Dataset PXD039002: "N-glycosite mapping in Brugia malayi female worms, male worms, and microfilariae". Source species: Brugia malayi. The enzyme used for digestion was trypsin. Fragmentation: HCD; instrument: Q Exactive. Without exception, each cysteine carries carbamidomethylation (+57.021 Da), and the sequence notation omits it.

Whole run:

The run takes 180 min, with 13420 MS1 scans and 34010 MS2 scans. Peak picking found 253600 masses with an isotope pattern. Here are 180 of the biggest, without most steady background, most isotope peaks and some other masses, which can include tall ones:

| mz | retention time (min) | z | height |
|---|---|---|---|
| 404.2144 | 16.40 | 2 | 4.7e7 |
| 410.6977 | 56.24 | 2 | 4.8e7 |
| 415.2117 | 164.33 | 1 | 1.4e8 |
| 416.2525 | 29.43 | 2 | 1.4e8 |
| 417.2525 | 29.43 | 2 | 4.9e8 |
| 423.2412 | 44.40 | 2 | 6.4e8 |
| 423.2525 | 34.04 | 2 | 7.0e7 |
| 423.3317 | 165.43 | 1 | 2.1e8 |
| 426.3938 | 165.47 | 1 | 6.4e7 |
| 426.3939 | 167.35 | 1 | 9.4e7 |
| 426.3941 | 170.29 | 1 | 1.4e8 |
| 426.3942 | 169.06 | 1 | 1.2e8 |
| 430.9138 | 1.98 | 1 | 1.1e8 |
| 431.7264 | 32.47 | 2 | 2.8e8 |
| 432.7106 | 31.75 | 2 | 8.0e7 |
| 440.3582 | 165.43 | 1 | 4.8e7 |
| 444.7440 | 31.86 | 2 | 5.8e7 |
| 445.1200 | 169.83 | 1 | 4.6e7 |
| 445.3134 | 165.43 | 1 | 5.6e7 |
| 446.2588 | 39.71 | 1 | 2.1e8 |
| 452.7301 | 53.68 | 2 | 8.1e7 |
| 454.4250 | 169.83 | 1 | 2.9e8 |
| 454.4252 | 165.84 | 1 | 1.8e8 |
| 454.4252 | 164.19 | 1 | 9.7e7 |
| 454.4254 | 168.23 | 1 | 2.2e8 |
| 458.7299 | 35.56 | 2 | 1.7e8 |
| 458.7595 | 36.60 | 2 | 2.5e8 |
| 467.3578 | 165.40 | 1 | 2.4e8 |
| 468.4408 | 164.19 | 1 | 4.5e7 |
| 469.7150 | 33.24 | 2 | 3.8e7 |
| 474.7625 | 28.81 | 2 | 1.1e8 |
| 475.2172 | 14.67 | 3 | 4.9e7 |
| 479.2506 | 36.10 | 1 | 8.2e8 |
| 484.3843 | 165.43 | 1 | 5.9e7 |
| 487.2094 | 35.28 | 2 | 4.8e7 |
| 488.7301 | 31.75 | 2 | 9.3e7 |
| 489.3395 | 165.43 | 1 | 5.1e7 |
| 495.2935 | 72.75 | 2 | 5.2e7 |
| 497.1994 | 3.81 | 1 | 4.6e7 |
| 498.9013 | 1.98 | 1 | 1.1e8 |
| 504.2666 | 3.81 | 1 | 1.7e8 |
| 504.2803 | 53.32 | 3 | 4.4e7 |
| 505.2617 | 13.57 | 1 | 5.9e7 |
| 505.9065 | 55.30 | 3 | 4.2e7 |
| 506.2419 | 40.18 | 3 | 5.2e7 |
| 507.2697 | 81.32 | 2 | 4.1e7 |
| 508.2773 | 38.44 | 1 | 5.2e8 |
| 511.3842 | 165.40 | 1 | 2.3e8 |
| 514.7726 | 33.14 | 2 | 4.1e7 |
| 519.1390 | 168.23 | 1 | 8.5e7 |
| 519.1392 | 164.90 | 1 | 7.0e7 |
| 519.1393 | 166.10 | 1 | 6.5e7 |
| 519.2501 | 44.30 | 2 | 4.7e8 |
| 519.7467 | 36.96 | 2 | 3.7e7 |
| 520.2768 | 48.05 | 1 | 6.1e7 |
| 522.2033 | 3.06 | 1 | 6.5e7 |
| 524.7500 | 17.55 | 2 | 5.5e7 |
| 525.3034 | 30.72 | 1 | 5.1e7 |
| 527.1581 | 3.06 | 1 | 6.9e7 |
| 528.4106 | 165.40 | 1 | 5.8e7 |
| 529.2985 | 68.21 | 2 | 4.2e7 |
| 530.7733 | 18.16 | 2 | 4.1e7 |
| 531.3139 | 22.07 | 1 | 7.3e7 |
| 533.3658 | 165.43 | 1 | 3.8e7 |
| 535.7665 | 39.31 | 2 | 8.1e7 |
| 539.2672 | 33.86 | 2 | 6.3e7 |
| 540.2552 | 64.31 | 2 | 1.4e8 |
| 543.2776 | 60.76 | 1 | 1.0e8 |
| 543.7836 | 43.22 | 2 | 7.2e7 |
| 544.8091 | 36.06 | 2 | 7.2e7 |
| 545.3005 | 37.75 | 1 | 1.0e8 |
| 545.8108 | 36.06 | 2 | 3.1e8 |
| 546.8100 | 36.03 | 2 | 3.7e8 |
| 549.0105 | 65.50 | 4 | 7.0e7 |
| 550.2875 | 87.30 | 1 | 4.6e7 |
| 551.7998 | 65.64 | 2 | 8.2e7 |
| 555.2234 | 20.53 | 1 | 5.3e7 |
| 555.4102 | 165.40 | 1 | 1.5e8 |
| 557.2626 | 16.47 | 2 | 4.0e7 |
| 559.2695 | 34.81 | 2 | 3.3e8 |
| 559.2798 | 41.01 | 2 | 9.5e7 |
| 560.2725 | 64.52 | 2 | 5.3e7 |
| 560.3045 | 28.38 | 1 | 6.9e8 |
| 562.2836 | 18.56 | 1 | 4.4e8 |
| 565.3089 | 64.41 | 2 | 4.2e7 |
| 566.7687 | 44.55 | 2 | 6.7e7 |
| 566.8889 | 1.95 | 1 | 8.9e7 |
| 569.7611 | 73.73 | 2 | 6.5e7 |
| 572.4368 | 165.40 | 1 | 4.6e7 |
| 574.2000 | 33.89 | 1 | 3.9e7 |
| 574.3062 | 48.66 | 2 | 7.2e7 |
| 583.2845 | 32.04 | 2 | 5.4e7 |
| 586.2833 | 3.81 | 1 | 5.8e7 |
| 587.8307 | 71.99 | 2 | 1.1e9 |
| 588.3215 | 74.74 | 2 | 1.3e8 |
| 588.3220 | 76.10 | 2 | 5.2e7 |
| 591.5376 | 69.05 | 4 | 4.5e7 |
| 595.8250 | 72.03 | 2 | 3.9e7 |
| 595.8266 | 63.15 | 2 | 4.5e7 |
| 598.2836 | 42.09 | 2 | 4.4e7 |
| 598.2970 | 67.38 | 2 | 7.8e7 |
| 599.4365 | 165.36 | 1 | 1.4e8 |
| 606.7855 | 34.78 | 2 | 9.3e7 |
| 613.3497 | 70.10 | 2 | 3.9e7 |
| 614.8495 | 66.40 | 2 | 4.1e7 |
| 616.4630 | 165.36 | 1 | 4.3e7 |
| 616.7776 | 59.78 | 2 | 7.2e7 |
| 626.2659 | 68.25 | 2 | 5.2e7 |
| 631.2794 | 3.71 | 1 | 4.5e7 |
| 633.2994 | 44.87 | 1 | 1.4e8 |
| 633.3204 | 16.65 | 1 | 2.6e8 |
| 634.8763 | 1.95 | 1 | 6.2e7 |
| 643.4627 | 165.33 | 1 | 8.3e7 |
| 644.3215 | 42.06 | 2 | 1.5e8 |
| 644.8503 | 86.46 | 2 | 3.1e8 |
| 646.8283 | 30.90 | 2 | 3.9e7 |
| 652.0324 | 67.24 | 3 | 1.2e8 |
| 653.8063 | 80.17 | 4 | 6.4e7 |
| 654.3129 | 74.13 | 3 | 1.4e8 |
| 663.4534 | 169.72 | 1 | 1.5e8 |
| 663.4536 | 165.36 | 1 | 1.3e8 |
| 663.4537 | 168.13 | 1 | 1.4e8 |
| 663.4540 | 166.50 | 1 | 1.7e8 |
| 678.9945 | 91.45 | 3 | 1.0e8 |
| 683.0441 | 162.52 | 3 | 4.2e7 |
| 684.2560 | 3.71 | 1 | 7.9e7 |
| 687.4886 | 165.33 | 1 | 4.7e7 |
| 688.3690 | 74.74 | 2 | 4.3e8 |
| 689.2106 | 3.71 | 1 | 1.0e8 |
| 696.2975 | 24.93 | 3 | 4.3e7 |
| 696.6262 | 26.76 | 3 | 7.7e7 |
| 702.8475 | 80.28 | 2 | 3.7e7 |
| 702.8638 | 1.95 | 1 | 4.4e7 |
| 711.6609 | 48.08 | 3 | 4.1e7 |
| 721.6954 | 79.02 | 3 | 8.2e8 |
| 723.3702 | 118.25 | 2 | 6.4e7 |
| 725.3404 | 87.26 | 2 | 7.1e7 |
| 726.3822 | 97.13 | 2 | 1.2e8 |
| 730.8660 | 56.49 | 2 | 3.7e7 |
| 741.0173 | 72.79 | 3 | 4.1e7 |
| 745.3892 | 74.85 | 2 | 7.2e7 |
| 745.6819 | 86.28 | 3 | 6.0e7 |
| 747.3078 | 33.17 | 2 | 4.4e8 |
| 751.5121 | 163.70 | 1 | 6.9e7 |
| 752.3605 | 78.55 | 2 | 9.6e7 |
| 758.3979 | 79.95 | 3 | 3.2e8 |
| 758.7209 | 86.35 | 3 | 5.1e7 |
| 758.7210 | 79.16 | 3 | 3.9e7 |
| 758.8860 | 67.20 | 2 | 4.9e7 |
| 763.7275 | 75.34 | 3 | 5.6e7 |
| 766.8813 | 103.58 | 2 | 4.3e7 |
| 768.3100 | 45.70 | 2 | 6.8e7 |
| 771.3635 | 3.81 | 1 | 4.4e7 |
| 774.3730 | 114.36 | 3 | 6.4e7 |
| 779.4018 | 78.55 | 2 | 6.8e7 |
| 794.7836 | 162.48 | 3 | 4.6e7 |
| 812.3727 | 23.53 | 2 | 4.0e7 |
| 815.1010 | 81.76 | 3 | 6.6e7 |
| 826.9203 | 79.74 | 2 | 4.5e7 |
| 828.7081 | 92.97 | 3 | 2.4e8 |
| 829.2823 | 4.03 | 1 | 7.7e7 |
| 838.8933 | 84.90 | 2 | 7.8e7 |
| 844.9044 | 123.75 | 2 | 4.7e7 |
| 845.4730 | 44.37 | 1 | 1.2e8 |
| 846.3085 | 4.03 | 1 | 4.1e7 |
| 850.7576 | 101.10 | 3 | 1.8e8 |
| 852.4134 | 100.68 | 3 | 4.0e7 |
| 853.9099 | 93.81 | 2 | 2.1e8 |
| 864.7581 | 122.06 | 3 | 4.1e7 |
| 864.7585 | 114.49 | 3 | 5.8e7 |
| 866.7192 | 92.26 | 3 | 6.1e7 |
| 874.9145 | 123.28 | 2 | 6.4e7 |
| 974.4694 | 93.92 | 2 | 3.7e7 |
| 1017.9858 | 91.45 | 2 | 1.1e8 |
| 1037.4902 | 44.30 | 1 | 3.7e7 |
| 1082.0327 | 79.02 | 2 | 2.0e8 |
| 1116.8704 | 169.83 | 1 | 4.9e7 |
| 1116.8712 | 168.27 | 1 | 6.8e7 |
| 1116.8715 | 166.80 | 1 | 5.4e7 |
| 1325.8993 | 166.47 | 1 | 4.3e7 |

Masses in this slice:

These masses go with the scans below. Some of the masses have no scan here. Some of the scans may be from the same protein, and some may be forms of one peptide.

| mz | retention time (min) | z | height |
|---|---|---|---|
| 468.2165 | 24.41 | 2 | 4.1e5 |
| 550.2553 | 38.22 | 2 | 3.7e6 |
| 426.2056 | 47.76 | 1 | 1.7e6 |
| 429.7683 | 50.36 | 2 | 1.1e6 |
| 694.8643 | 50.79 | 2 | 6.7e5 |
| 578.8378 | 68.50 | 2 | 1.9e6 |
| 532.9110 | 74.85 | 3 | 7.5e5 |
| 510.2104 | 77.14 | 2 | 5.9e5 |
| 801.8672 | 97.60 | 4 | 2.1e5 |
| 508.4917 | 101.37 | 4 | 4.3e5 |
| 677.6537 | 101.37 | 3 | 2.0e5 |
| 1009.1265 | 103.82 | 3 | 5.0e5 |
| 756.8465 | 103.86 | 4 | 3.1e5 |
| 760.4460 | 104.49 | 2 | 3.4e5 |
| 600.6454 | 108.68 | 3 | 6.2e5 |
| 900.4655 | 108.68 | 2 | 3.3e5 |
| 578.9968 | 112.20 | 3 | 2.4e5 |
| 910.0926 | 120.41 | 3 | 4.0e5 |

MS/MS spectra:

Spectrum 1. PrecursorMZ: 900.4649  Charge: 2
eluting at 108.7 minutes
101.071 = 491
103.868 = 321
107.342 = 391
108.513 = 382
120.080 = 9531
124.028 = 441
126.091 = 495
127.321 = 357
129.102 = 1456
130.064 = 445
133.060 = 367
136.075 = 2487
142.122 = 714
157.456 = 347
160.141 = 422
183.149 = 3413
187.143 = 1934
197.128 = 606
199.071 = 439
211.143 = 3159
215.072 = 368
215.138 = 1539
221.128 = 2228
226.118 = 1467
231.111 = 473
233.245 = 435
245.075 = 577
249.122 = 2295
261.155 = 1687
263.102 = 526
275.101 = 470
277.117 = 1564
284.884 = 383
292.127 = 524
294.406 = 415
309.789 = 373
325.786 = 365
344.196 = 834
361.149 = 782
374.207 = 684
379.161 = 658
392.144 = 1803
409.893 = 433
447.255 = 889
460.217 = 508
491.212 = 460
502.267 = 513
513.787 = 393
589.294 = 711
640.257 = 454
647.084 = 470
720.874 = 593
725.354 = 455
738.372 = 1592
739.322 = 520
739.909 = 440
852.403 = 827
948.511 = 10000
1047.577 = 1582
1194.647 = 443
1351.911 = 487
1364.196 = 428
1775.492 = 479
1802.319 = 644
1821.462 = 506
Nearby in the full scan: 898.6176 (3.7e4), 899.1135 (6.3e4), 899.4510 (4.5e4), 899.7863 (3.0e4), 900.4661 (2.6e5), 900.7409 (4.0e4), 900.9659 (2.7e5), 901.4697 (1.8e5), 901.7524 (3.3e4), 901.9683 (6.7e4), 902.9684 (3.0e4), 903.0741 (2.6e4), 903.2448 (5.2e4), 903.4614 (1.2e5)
Ions assigned: y2 261.155, y4 447.255, y6 738.372, y8 948.511, y9 1047.577, y10 1194.647, b2 215.138, b7 852.403, y1-18 129.102, b2-18 197.128, b3-18 344.196, a2 187.143, int. PI-28 183.149, int. PI 211.143, int. TF-28 221.128, int. TF-18 231.111, int. ED 245.075, int. TF 249.122, int. DF 263.102, int. FE 277.117, int. YQ 292.127, int. YQS-18 361.149, int. PIY 374.207, int. YQS 379.161, int. FED 392.144, int. EDFV 491.212, int. PIYQ 502.267, int. PIYQS 589.294, imm Q 101.071, imm F 120.080, imm Y 136.075
Potential peptides:
#1 ITFEDFVPIYQSVNK [0.99]
Protein: BMA-MLC-5 (bma-mlc-5, A0A0K0JK73)

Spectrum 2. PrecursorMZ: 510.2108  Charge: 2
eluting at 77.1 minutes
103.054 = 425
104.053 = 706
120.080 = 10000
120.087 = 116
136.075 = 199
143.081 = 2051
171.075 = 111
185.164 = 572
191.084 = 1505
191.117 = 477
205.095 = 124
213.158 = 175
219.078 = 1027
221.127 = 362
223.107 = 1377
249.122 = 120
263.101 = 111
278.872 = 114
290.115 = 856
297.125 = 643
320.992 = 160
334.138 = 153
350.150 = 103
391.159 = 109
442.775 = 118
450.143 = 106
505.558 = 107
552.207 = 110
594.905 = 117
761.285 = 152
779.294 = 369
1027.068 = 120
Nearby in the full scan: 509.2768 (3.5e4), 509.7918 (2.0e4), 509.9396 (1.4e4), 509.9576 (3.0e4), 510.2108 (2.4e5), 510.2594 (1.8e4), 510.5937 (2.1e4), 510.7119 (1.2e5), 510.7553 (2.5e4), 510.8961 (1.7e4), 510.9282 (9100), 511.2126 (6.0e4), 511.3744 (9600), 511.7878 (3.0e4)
Ions assigned: -
Potential peptides: unknown

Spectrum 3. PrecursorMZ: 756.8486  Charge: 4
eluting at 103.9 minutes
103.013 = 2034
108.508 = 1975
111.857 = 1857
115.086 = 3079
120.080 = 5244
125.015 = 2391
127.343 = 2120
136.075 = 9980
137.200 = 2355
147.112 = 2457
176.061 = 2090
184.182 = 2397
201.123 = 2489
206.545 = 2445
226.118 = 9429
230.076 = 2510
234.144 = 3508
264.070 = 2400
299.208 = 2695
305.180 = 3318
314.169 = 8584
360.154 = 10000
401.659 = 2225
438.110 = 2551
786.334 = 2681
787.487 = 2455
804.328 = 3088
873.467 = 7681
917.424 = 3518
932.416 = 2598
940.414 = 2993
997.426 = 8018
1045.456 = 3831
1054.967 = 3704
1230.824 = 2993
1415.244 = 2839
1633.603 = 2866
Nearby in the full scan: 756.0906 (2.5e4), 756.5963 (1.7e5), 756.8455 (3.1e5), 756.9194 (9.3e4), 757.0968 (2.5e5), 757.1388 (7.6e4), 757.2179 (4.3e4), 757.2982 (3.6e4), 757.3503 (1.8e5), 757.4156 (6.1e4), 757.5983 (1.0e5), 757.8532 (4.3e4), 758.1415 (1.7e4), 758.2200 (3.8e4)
Ions assigned: y1 147.112, y2 234.144, y3 305.180, y16^2+ 940.414, y17^2+ 997.426, y24^3+ 932.416, b7 804.328, b8 917.424, y18-17^2+ 1045.456, b7-18 786.334, b18-18^2+ 1054.967, a2 201.123, int. ND 230.076, int. DPF 360.154, imm F 120.080, imm Y 136.075
Potential peptides:
#1 IDDPFDTIINDEQMNVHEDYNTVASK at M+1 [0.90]
Protein: Bm10339 (Bm10339, A0A0J9XX87)

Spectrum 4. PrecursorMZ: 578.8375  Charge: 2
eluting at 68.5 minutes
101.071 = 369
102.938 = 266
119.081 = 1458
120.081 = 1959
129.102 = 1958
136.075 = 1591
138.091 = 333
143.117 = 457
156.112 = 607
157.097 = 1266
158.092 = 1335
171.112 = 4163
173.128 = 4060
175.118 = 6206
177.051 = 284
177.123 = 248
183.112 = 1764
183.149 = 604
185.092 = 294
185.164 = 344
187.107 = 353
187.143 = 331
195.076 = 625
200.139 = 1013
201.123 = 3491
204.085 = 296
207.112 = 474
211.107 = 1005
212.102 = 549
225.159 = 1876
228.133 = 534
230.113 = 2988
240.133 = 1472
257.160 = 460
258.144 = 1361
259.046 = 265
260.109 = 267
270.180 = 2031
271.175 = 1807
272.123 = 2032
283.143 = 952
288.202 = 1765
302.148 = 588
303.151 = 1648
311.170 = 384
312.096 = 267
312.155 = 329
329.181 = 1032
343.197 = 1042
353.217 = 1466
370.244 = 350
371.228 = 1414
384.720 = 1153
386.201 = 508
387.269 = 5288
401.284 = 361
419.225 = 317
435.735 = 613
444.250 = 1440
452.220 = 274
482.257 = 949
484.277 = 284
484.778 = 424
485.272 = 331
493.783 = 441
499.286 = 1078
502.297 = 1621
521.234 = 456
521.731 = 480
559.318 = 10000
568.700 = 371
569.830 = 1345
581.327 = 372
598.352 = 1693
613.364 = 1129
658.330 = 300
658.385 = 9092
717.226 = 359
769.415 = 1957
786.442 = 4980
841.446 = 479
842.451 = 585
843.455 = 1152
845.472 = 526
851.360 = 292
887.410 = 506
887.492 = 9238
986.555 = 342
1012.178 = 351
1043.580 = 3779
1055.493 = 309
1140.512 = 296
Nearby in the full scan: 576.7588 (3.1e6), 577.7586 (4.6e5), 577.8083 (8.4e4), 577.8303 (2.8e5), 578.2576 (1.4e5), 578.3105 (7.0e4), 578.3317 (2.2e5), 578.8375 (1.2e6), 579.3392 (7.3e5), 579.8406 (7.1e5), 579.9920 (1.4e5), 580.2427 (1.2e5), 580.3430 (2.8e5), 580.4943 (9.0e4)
Ions assigned: y1 175.118, y2 288.202, y3 387.269, y4 502.297, y5 559.318, y6 658.385, y7 786.442, y8 887.492, y8^2+ 444.250, y9 986.555, y9^2+ 493.783, y10 1043.580, b2 171.112, b3 270.180, b4 371.228, b5 499.286, b6 598.352, y1-17 158.092, y2-17 271.175, y3-17 370.244, y4-17 485.272, y7-17 769.415, y7-18^2+ 384.720, y8-17^2+ 435.735, y9-18^2+ 484.778, b4-18 353.217, b5-17 482.257, b6-17 581.327, a2 143.117, p-18^2+ 569.830, int. GV-28 129.102, int. GV 157.097, int. VT-28 173.128, int. VT-18 183.112, int. QV-28 200.139, int. VT 201.123, int. TQ-18 212.102, int. QV 228.133, int. TQ 230.113, int. GVT-18 240.133, int. GVT 258.144, int. VGD 272.123, int. VTQ-18 311.170, int. VTQ 329.181, int. GVTQ 386.201, imm Q 101.071
Potential peptides:
#1 IGVTQVGDVLR [0.99]
Protein: BMA-MLC-5 (bma-mlc-5, A0A0K0JK73)

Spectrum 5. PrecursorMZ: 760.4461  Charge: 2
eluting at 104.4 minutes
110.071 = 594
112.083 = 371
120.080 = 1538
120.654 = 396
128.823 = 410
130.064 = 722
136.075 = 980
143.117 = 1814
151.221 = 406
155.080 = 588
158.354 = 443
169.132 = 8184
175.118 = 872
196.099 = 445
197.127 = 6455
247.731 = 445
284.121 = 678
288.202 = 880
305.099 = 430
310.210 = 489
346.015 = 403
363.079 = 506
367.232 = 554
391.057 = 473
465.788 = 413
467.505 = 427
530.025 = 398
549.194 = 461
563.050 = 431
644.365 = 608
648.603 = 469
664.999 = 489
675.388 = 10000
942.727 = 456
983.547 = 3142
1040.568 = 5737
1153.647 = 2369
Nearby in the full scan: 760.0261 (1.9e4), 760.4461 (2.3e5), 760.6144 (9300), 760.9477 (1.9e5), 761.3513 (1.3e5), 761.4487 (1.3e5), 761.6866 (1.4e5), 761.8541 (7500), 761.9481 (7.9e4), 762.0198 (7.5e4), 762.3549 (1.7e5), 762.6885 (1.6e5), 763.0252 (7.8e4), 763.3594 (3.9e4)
Ions assigned: -
Potential peptides: no reliable match

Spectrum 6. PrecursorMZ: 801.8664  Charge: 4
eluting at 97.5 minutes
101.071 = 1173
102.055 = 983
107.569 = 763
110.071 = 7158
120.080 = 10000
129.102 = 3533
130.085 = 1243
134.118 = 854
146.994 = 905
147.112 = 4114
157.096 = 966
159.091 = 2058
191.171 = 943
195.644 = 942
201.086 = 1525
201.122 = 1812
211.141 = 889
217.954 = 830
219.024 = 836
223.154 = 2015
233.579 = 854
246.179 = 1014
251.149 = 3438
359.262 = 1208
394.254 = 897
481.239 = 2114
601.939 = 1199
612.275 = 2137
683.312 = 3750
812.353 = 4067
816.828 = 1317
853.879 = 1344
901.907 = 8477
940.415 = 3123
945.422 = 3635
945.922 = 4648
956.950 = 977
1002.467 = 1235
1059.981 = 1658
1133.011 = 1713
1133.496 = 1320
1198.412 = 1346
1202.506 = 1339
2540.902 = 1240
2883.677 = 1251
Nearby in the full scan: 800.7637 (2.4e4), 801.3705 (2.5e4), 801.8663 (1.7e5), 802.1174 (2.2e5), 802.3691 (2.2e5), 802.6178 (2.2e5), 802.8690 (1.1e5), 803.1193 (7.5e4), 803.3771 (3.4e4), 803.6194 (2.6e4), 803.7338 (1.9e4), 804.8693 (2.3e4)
Ions assigned: y1 147.112, y2 246.179, y3 359.262, y15^2+ 901.907, y16^2+ 945.422, y19^2+ 1133.011, b2 251.149, b4 481.239, b5 612.275, b6 683.312, b7 812.353, b8 940.415, b10 1202.506, y1-18 129.102, y1-17 130.085, a2 223.154, int. AE 201.086, int. IS 201.122, imm Q 101.071, imm E 102.055, imm H 110.071, imm F 120.080, imm W 159.091, y16^2+ 13C 945.922
Potential peptides:
#1 HLTEMAEQFDISPSSWTDMCHNVEIVK [0.90]
Protein: long-chain-fatty-acid--CoA ligase (Bma-acs-4.1, A0A4E9F6P6)

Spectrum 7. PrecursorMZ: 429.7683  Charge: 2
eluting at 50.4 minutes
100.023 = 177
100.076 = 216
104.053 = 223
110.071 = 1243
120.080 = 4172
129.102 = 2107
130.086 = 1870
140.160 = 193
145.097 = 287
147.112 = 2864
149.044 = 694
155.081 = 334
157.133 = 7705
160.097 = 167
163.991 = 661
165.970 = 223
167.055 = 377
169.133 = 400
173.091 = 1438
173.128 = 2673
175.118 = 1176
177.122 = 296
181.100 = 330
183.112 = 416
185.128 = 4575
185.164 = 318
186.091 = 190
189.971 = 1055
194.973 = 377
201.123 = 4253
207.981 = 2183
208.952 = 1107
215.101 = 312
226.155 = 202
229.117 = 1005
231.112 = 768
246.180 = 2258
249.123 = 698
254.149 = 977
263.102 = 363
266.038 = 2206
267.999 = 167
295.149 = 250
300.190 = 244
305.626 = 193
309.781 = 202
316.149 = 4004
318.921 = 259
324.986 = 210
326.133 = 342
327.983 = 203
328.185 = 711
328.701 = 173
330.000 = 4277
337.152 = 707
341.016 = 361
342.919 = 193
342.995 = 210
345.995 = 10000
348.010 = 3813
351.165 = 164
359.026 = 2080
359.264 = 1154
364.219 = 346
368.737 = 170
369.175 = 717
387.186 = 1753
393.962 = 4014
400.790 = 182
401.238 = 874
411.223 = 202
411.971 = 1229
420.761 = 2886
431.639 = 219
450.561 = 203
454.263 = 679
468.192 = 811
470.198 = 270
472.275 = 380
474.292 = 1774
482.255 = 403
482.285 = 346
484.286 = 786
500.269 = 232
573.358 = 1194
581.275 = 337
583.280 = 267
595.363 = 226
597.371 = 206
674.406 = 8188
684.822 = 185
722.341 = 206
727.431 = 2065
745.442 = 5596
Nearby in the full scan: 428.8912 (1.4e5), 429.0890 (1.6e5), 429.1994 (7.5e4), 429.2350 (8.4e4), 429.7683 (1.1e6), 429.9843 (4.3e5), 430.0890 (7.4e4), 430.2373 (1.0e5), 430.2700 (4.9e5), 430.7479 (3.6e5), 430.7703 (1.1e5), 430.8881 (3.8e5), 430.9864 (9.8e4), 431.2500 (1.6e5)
Ions assigned: y1 147.112, y2 246.180, y3 359.264, y4 474.292, y5 573.358, y6 674.406, y7 745.442, b2 185.128, b5 500.269, y1-18 129.102, y1-17 130.086, y6-18^2+ 328.701, y7-18 727.431, y7-18^2+ 364.219, b5-18 482.255, a2 157.133, a5 472.275, p-18^2+ 420.761, int. TVD 316.149, int. VDI 328.185, int. ATVD 387.186
Potential peptides:
#1 IATVDIVK [0.99]
Protein: long-chain-fatty-acid--CoA ligase (Bma-acs-4.1, A0A4E9F6P6)

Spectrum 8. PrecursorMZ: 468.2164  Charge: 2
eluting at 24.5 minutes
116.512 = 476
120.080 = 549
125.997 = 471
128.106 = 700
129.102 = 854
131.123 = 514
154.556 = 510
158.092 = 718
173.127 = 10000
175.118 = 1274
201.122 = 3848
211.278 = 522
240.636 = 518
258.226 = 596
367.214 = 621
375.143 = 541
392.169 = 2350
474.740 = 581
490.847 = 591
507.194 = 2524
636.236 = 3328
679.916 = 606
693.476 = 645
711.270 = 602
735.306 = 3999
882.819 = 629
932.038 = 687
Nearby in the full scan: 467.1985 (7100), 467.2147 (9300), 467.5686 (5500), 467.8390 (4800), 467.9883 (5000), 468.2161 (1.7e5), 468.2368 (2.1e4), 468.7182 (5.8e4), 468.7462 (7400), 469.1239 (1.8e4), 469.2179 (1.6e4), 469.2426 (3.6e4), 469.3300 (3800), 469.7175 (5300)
Ions assigned: y1 175.118, y3 392.169, y4 507.194, y5 636.236, y6 735.306, b2 201.122, y1-17 158.092, y3-17 375.143, a2 173.127
Potential peptides:
#1 SIVEN(+0.98)GCR [0.99]
Protein: long-chain-fatty-acid--CoA ligase (Bma-acs-4.1, A0A4E9F6P6)

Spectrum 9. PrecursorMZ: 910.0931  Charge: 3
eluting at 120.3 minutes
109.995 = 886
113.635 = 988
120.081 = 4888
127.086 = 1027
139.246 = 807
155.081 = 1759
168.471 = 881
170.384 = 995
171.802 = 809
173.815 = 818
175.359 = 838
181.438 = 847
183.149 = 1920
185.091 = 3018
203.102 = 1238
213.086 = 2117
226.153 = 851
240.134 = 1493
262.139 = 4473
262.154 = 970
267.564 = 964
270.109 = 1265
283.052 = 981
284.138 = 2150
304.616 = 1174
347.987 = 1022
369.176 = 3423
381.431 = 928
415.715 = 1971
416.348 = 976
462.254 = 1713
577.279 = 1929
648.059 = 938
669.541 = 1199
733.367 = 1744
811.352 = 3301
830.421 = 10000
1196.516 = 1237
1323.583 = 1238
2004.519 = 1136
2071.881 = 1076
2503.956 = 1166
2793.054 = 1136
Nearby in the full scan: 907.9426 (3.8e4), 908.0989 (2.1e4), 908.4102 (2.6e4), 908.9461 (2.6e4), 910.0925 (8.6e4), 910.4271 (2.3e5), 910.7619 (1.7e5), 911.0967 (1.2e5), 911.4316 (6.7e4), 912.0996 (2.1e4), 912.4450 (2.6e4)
Ions assigned: y2 262.139, y4 462.254, y5 577.279, y7 733.367, y8 830.421, y8^2+ 415.715, b2 213.086, b7 811.352, b11 1196.516, a2 185.091, int. GP-28 127.086, int. GP 155.081, int. DGP 270.109, int. PW 284.138, int. VDGP 369.176, imm F 120.081
Potential peptides:
#1 DPDSPWINVDGPLTEDFPGVDTVDK [0.90]
Protein: long-chain-fatty-acid--CoA ligase (Bma-acs-4.1, A0A4E9F6P6)

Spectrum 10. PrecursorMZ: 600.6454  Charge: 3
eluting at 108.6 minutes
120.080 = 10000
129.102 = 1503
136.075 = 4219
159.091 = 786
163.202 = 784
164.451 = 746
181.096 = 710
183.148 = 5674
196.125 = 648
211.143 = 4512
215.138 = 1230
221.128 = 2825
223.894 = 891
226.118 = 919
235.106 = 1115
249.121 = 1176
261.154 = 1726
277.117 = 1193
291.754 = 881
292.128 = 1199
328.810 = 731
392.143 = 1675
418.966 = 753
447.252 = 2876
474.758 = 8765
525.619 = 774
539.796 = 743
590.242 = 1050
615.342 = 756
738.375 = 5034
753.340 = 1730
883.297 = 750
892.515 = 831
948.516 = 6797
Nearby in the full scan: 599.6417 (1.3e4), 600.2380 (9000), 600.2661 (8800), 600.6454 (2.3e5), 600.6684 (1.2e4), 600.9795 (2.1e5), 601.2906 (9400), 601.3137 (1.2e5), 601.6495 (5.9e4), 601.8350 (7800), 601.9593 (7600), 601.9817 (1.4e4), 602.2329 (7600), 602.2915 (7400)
Same neutral mass as scan 1, in a different charge state and at about the same time. Recurring here: that scan's b2, y2, y4, y6 and y8.
Ions assigned: y2 261.154, y4 447.252, y6 738.375, y8 948.516, y8^2+ 474.758, b2 215.138, b6 753.340, y1-18 129.102, int. PI-28 183.148, int. PI 211.143, int. TF-28 221.128, int. TF 249.121, int. FE 277.117, int. YQ 292.128, int. FED 392.143, imm F 120.080, imm Y 136.075
Potential peptides:
#1 ITFEDFVPIYQSVNK [0.90]
Protein: BMA-MLC-5 (bma-mlc-5, A0A0K0JK73)

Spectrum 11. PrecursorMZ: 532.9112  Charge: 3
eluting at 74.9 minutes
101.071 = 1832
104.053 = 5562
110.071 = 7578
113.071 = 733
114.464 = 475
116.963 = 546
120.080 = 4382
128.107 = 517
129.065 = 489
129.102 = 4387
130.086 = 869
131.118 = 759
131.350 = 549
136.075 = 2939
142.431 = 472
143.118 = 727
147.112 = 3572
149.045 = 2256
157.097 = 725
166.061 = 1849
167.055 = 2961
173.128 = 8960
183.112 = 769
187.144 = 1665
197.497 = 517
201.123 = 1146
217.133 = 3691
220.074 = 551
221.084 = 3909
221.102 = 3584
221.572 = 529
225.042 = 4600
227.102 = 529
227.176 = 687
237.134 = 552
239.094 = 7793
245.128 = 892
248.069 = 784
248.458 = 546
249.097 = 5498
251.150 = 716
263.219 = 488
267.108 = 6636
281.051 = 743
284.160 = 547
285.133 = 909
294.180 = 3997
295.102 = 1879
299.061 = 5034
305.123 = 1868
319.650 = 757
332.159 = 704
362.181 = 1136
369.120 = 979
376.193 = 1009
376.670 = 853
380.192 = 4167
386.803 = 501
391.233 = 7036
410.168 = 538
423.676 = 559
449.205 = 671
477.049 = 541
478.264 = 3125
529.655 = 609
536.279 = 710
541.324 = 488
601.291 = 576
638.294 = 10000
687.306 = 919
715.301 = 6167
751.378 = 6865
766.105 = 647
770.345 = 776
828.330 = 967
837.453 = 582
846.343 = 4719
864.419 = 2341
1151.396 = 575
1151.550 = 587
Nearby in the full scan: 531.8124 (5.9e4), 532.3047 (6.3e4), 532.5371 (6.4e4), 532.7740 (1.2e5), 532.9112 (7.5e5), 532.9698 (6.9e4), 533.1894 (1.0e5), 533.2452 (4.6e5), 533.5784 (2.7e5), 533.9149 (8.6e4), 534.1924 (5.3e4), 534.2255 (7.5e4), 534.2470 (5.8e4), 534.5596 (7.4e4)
Ions assigned: y1 147.112, y2 294.180, y3 391.233, y4 478.264, y5 638.294, y5^2+ 319.650, y6 751.378, y6^2+ 376.193, b2 267.108, b3 380.192, b6 715.301, b7 846.343, b7^2+ 423.676, y1-18 129.102, y1-17 130.086, b2-18 249.097, b3-18 362.181, b7-18 828.330, a6 687.306, int. PF-28 217.133, int. CS-28 220.074, int. PF 245.128, int. CS 248.069, int. HI 251.150, int. SPF 332.159, int. IYDG 449.205, imm M 104.053, imm H 110.071, imm F 120.080, imm Y 136.075
Potential peptides:
#1 EHIYDGMLCSPFK [0.99]
Protein: Bm10339 (Bm10339, A0A0J9XX87)

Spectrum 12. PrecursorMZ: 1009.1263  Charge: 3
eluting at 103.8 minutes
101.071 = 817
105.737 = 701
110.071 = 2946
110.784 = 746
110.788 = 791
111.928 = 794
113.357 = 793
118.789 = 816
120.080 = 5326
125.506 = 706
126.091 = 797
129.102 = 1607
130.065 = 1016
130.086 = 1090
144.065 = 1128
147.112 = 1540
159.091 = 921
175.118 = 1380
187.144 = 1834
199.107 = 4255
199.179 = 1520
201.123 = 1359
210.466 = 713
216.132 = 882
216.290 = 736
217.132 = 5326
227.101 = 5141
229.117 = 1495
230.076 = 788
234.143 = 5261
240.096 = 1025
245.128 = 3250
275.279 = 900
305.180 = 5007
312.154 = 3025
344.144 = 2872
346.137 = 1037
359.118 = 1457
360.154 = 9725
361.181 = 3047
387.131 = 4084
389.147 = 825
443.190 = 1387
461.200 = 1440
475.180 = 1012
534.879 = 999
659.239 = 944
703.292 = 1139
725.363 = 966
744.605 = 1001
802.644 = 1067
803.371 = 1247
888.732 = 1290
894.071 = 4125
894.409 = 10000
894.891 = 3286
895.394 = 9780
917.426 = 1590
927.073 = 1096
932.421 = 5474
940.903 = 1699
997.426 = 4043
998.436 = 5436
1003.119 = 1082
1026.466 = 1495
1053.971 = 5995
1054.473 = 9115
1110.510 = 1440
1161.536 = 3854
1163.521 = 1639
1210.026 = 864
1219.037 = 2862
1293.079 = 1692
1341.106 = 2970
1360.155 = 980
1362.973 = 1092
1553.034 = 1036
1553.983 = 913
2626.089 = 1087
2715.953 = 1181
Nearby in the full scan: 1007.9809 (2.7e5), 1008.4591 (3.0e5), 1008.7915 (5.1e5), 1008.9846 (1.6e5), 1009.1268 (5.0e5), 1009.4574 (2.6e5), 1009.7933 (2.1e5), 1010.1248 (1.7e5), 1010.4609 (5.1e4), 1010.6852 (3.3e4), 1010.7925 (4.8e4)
Ions assigned: y1 147.112, y2 234.143, y3 305.180, y9 1026.466, y10 1163.521, y17^2+ 997.426, y18^2+ 1053.971, y19^2+ 1110.510, y23^3+ 894.071, y24^3+ 932.421, b2 229.117, b3 344.144, b6 703.292, b8 917.426, y1-18 129.102, y1-17 130.086, y2-18 216.132, y21-17^2+ 1210.026, a2 201.123, int. NDE 359.118, int. DPF 360.154, int. EQM 389.147, int. PFDT 461.200, int. DDPF 475.180, imm Q 101.071, imm H 110.071, imm F 120.080, y23^3+ 13C 894.409, y18^2+ 13C 1054.473
Potential peptides:
#1 IDDPFDTIINDEQMNVHEDYNTVASK at M+2 [0.90]
Protein: Bm10339 (Bm10339, A0A0J9XX87)

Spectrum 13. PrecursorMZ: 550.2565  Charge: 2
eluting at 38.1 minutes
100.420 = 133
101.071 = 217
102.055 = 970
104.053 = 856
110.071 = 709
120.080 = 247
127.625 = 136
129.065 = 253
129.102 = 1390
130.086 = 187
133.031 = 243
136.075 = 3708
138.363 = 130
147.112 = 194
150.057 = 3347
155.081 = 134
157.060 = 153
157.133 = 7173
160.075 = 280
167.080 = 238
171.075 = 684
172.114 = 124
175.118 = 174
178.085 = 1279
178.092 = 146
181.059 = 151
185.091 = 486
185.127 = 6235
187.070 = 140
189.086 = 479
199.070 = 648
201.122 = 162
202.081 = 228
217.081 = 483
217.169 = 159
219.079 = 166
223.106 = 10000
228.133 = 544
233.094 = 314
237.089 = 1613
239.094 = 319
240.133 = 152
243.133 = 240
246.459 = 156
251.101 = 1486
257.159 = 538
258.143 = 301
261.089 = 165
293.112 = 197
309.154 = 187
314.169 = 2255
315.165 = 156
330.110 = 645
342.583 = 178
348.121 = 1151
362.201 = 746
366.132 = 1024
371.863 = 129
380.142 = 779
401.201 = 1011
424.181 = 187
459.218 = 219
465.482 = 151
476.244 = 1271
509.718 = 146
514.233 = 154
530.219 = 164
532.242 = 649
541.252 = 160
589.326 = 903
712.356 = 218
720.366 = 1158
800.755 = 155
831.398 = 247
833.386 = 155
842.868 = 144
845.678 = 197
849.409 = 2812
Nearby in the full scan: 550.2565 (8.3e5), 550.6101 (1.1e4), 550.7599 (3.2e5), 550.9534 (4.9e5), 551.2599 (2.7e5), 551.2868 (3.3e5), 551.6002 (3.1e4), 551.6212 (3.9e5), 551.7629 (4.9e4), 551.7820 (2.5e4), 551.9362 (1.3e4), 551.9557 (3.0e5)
Ions assigned: y1 147.112, y3 362.201, y4 476.244, y5 589.326, y6 720.366, y7 849.409, b2 251.101, b3 380.142, y1-18 129.102, y1-17 130.086, y2-18 257.159, y2-17 258.143, y4-17 459.218, y7-18 831.398, a2 223.106, p-18^2+ 541.252, int. LNS 315.165, imm Q 101.071, imm E 102.055, imm M 104.053, imm Y 136.075
Potential peptides:
#1 SYEMLNSQK [0.99]
Protein: Bm10339 (Bm10339, A0A0J9XX87)

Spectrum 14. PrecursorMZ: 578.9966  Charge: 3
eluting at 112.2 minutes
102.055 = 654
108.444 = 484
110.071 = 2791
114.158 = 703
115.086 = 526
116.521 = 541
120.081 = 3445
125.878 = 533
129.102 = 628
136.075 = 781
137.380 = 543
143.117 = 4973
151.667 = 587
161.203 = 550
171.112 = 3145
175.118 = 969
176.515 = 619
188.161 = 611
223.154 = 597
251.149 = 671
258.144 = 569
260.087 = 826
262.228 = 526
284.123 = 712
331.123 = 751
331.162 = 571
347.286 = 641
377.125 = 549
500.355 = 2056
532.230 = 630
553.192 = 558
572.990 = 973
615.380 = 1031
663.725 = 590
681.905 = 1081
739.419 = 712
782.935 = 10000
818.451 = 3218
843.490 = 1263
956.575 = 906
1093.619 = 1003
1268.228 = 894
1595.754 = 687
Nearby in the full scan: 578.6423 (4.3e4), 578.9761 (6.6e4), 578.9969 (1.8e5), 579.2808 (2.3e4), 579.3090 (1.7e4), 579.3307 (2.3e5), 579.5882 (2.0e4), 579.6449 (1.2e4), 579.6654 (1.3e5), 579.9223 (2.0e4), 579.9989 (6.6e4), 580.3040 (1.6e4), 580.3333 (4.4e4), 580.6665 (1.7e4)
Ions assigned: y1 175.118, y4 500.355, y5 615.380, y7 843.490, y8 956.575, y12^2+ 681.905, y13^2+ 739.419, y14^2+ 782.935, y15^2+ 818.451, b2 171.112, b3 258.144, a2 143.117, p-18^3+ 572.990, int. IH-28 223.154, int. IH 251.149, int. SN(+0.98)G 260.087, int. ASN(+0.98)G 331.123, imm H 110.071
Potential peptides:
#1 VASN(+0.98)GVIHIIDDVILR [0.99]
Protein: Bm10339 (Bm10339, A0A0J9XX87)

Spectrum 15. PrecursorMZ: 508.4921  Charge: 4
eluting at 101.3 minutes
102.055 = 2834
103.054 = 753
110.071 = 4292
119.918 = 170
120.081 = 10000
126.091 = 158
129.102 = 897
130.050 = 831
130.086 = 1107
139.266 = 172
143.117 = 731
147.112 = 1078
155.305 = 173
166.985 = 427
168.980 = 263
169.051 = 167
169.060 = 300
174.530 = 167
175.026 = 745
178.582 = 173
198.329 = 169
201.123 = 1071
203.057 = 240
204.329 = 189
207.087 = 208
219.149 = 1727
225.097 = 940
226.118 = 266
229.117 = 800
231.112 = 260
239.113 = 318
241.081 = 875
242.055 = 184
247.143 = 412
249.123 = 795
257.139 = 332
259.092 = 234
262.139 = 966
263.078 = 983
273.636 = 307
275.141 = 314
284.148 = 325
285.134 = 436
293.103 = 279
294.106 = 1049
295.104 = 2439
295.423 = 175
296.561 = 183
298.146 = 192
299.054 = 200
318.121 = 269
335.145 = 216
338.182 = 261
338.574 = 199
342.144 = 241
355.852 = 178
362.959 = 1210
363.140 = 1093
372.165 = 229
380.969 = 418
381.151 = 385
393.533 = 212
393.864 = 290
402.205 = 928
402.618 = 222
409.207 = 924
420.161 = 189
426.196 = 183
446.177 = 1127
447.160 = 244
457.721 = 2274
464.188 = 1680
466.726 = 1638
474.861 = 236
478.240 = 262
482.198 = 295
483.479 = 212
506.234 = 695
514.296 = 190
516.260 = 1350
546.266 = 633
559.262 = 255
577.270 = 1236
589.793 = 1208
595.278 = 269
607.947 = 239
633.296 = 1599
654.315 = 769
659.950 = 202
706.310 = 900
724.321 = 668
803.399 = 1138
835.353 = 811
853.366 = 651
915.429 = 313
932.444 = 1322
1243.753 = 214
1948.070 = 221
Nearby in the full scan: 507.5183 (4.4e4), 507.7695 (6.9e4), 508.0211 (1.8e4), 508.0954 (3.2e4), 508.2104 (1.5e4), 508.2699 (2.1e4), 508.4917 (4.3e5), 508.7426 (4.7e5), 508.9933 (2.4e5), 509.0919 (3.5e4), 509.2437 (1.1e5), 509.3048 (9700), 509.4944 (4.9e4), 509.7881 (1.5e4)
Ions assigned: y1 147.112, y2 262.139, y3 409.207, y4 546.266, y4^2+ 273.636, y5 633.296, y7 803.399, y7^2+ 402.205, y8 932.444, y8^2+ 466.726, y9^2+ 516.260, y10^2+ 589.793, y10^3+ 393.533, y11^2+ 654.315, b3 381.151, b4 482.198, b5 595.278, b5^2+ 298.146, b6 724.321, b7 853.366, y1-18 129.102, y1-17 130.086, y8-18^2+ 457.721, b3-18 363.140, b4-18 464.188, b5-18 577.270, b6-18 706.310, b7-18 835.353, a1 102.055, int. LS 201.123, int. SH-18 207.087, int. FV-28 219.149, int. SH 225.097, int. VE 229.117, int. HT 239.113, int. EE-18 241.081, int. FV 247.143, int. HF-28 257.139, int. EE 259.092, int. HF 285.134, int. LSH 338.182, int. SHF 372.165, imm H 110.071, imm F 120.081, y10^3+ 13C 393.864
Potential peptides:
#1 ENHTLEEFVEGLSHFDK [0.99]
Protein: BMA-MLC-5 (bma-mlc-5, A0A0K0JK73)

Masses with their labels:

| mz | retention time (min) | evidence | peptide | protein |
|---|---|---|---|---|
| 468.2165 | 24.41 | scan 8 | SIVEN(+0.98)GCR | Bma-acs-4.1 |
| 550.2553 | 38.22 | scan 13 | SYEMLNSQK | Bm10339 (A0A0J9XX87) |
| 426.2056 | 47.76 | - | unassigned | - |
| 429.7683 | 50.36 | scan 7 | IATVDIVK | Bma-acs-4.1 |
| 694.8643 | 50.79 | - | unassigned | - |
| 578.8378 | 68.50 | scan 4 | IGVTQVGDVLR | bma-mlc-5 |
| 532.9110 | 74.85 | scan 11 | EHIYDGMLCSPFK | Bm10339 (A0A0J9XX87) |
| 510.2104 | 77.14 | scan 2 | unassigned | - |
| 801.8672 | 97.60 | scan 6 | HLTEMAEQFDISPSSWTDMCHNVEIVK | Bma-acs-4.1 |
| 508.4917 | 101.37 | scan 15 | ENHTLEEFVEGLSHFDK | bma-mlc-5 |
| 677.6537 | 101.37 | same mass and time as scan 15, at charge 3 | ENHTLEEFVEGLSHFDK | bma-mlc-5 |
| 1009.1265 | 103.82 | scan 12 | IDDPFDTIINDEQMNVHEDYNTVASK at M+2 | Bm10339 (A0A0J9XX87) |
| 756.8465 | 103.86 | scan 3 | IDDPFDTIINDEQMNVHEDYNTVASK at M+1 | Bm10339 (A0A0J9XX87) |
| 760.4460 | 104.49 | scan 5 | unassigned | - |
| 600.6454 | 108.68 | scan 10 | ITFEDFVPIYQSVNK | bma-mlc-5 |
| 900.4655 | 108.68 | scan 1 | ITFEDFVPIYQSVNK | bma-mlc-5 |
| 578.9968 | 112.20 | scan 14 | VASN(+0.98)GVIHIIDDVILR | Bm10339 (A0A0J9XX87) |
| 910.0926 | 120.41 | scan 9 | DPDSPWINVDGPLTEDFPGVDTVDK | Bma-acs-4.1 |

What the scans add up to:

- Scans 1, 4, 10 and 15: 3 peptides of BMA-MLC-5 (bma-mlc-5, A0A0K0JK73). These scans cover residues 30-40, 65-79 and 82-98 of its 151 residues.
- Scans 3, 11, 12, 13 and 14: 4 peptides of Bm10339 (Bm10339, A0A0J9XX87). These scans cover residues 31-56, 219-227, 342-354 and 393-408 of its 1043 residues.
- Scans 6, 7, 8 and 9: 4 peptides of long-chain-fatty-acid--CoA ligase (Bma-acs-4.1, A0A4E9F6P6). These scans cover residues 78-102, 165-172, 256-263 and 641-667 of its 735 residues.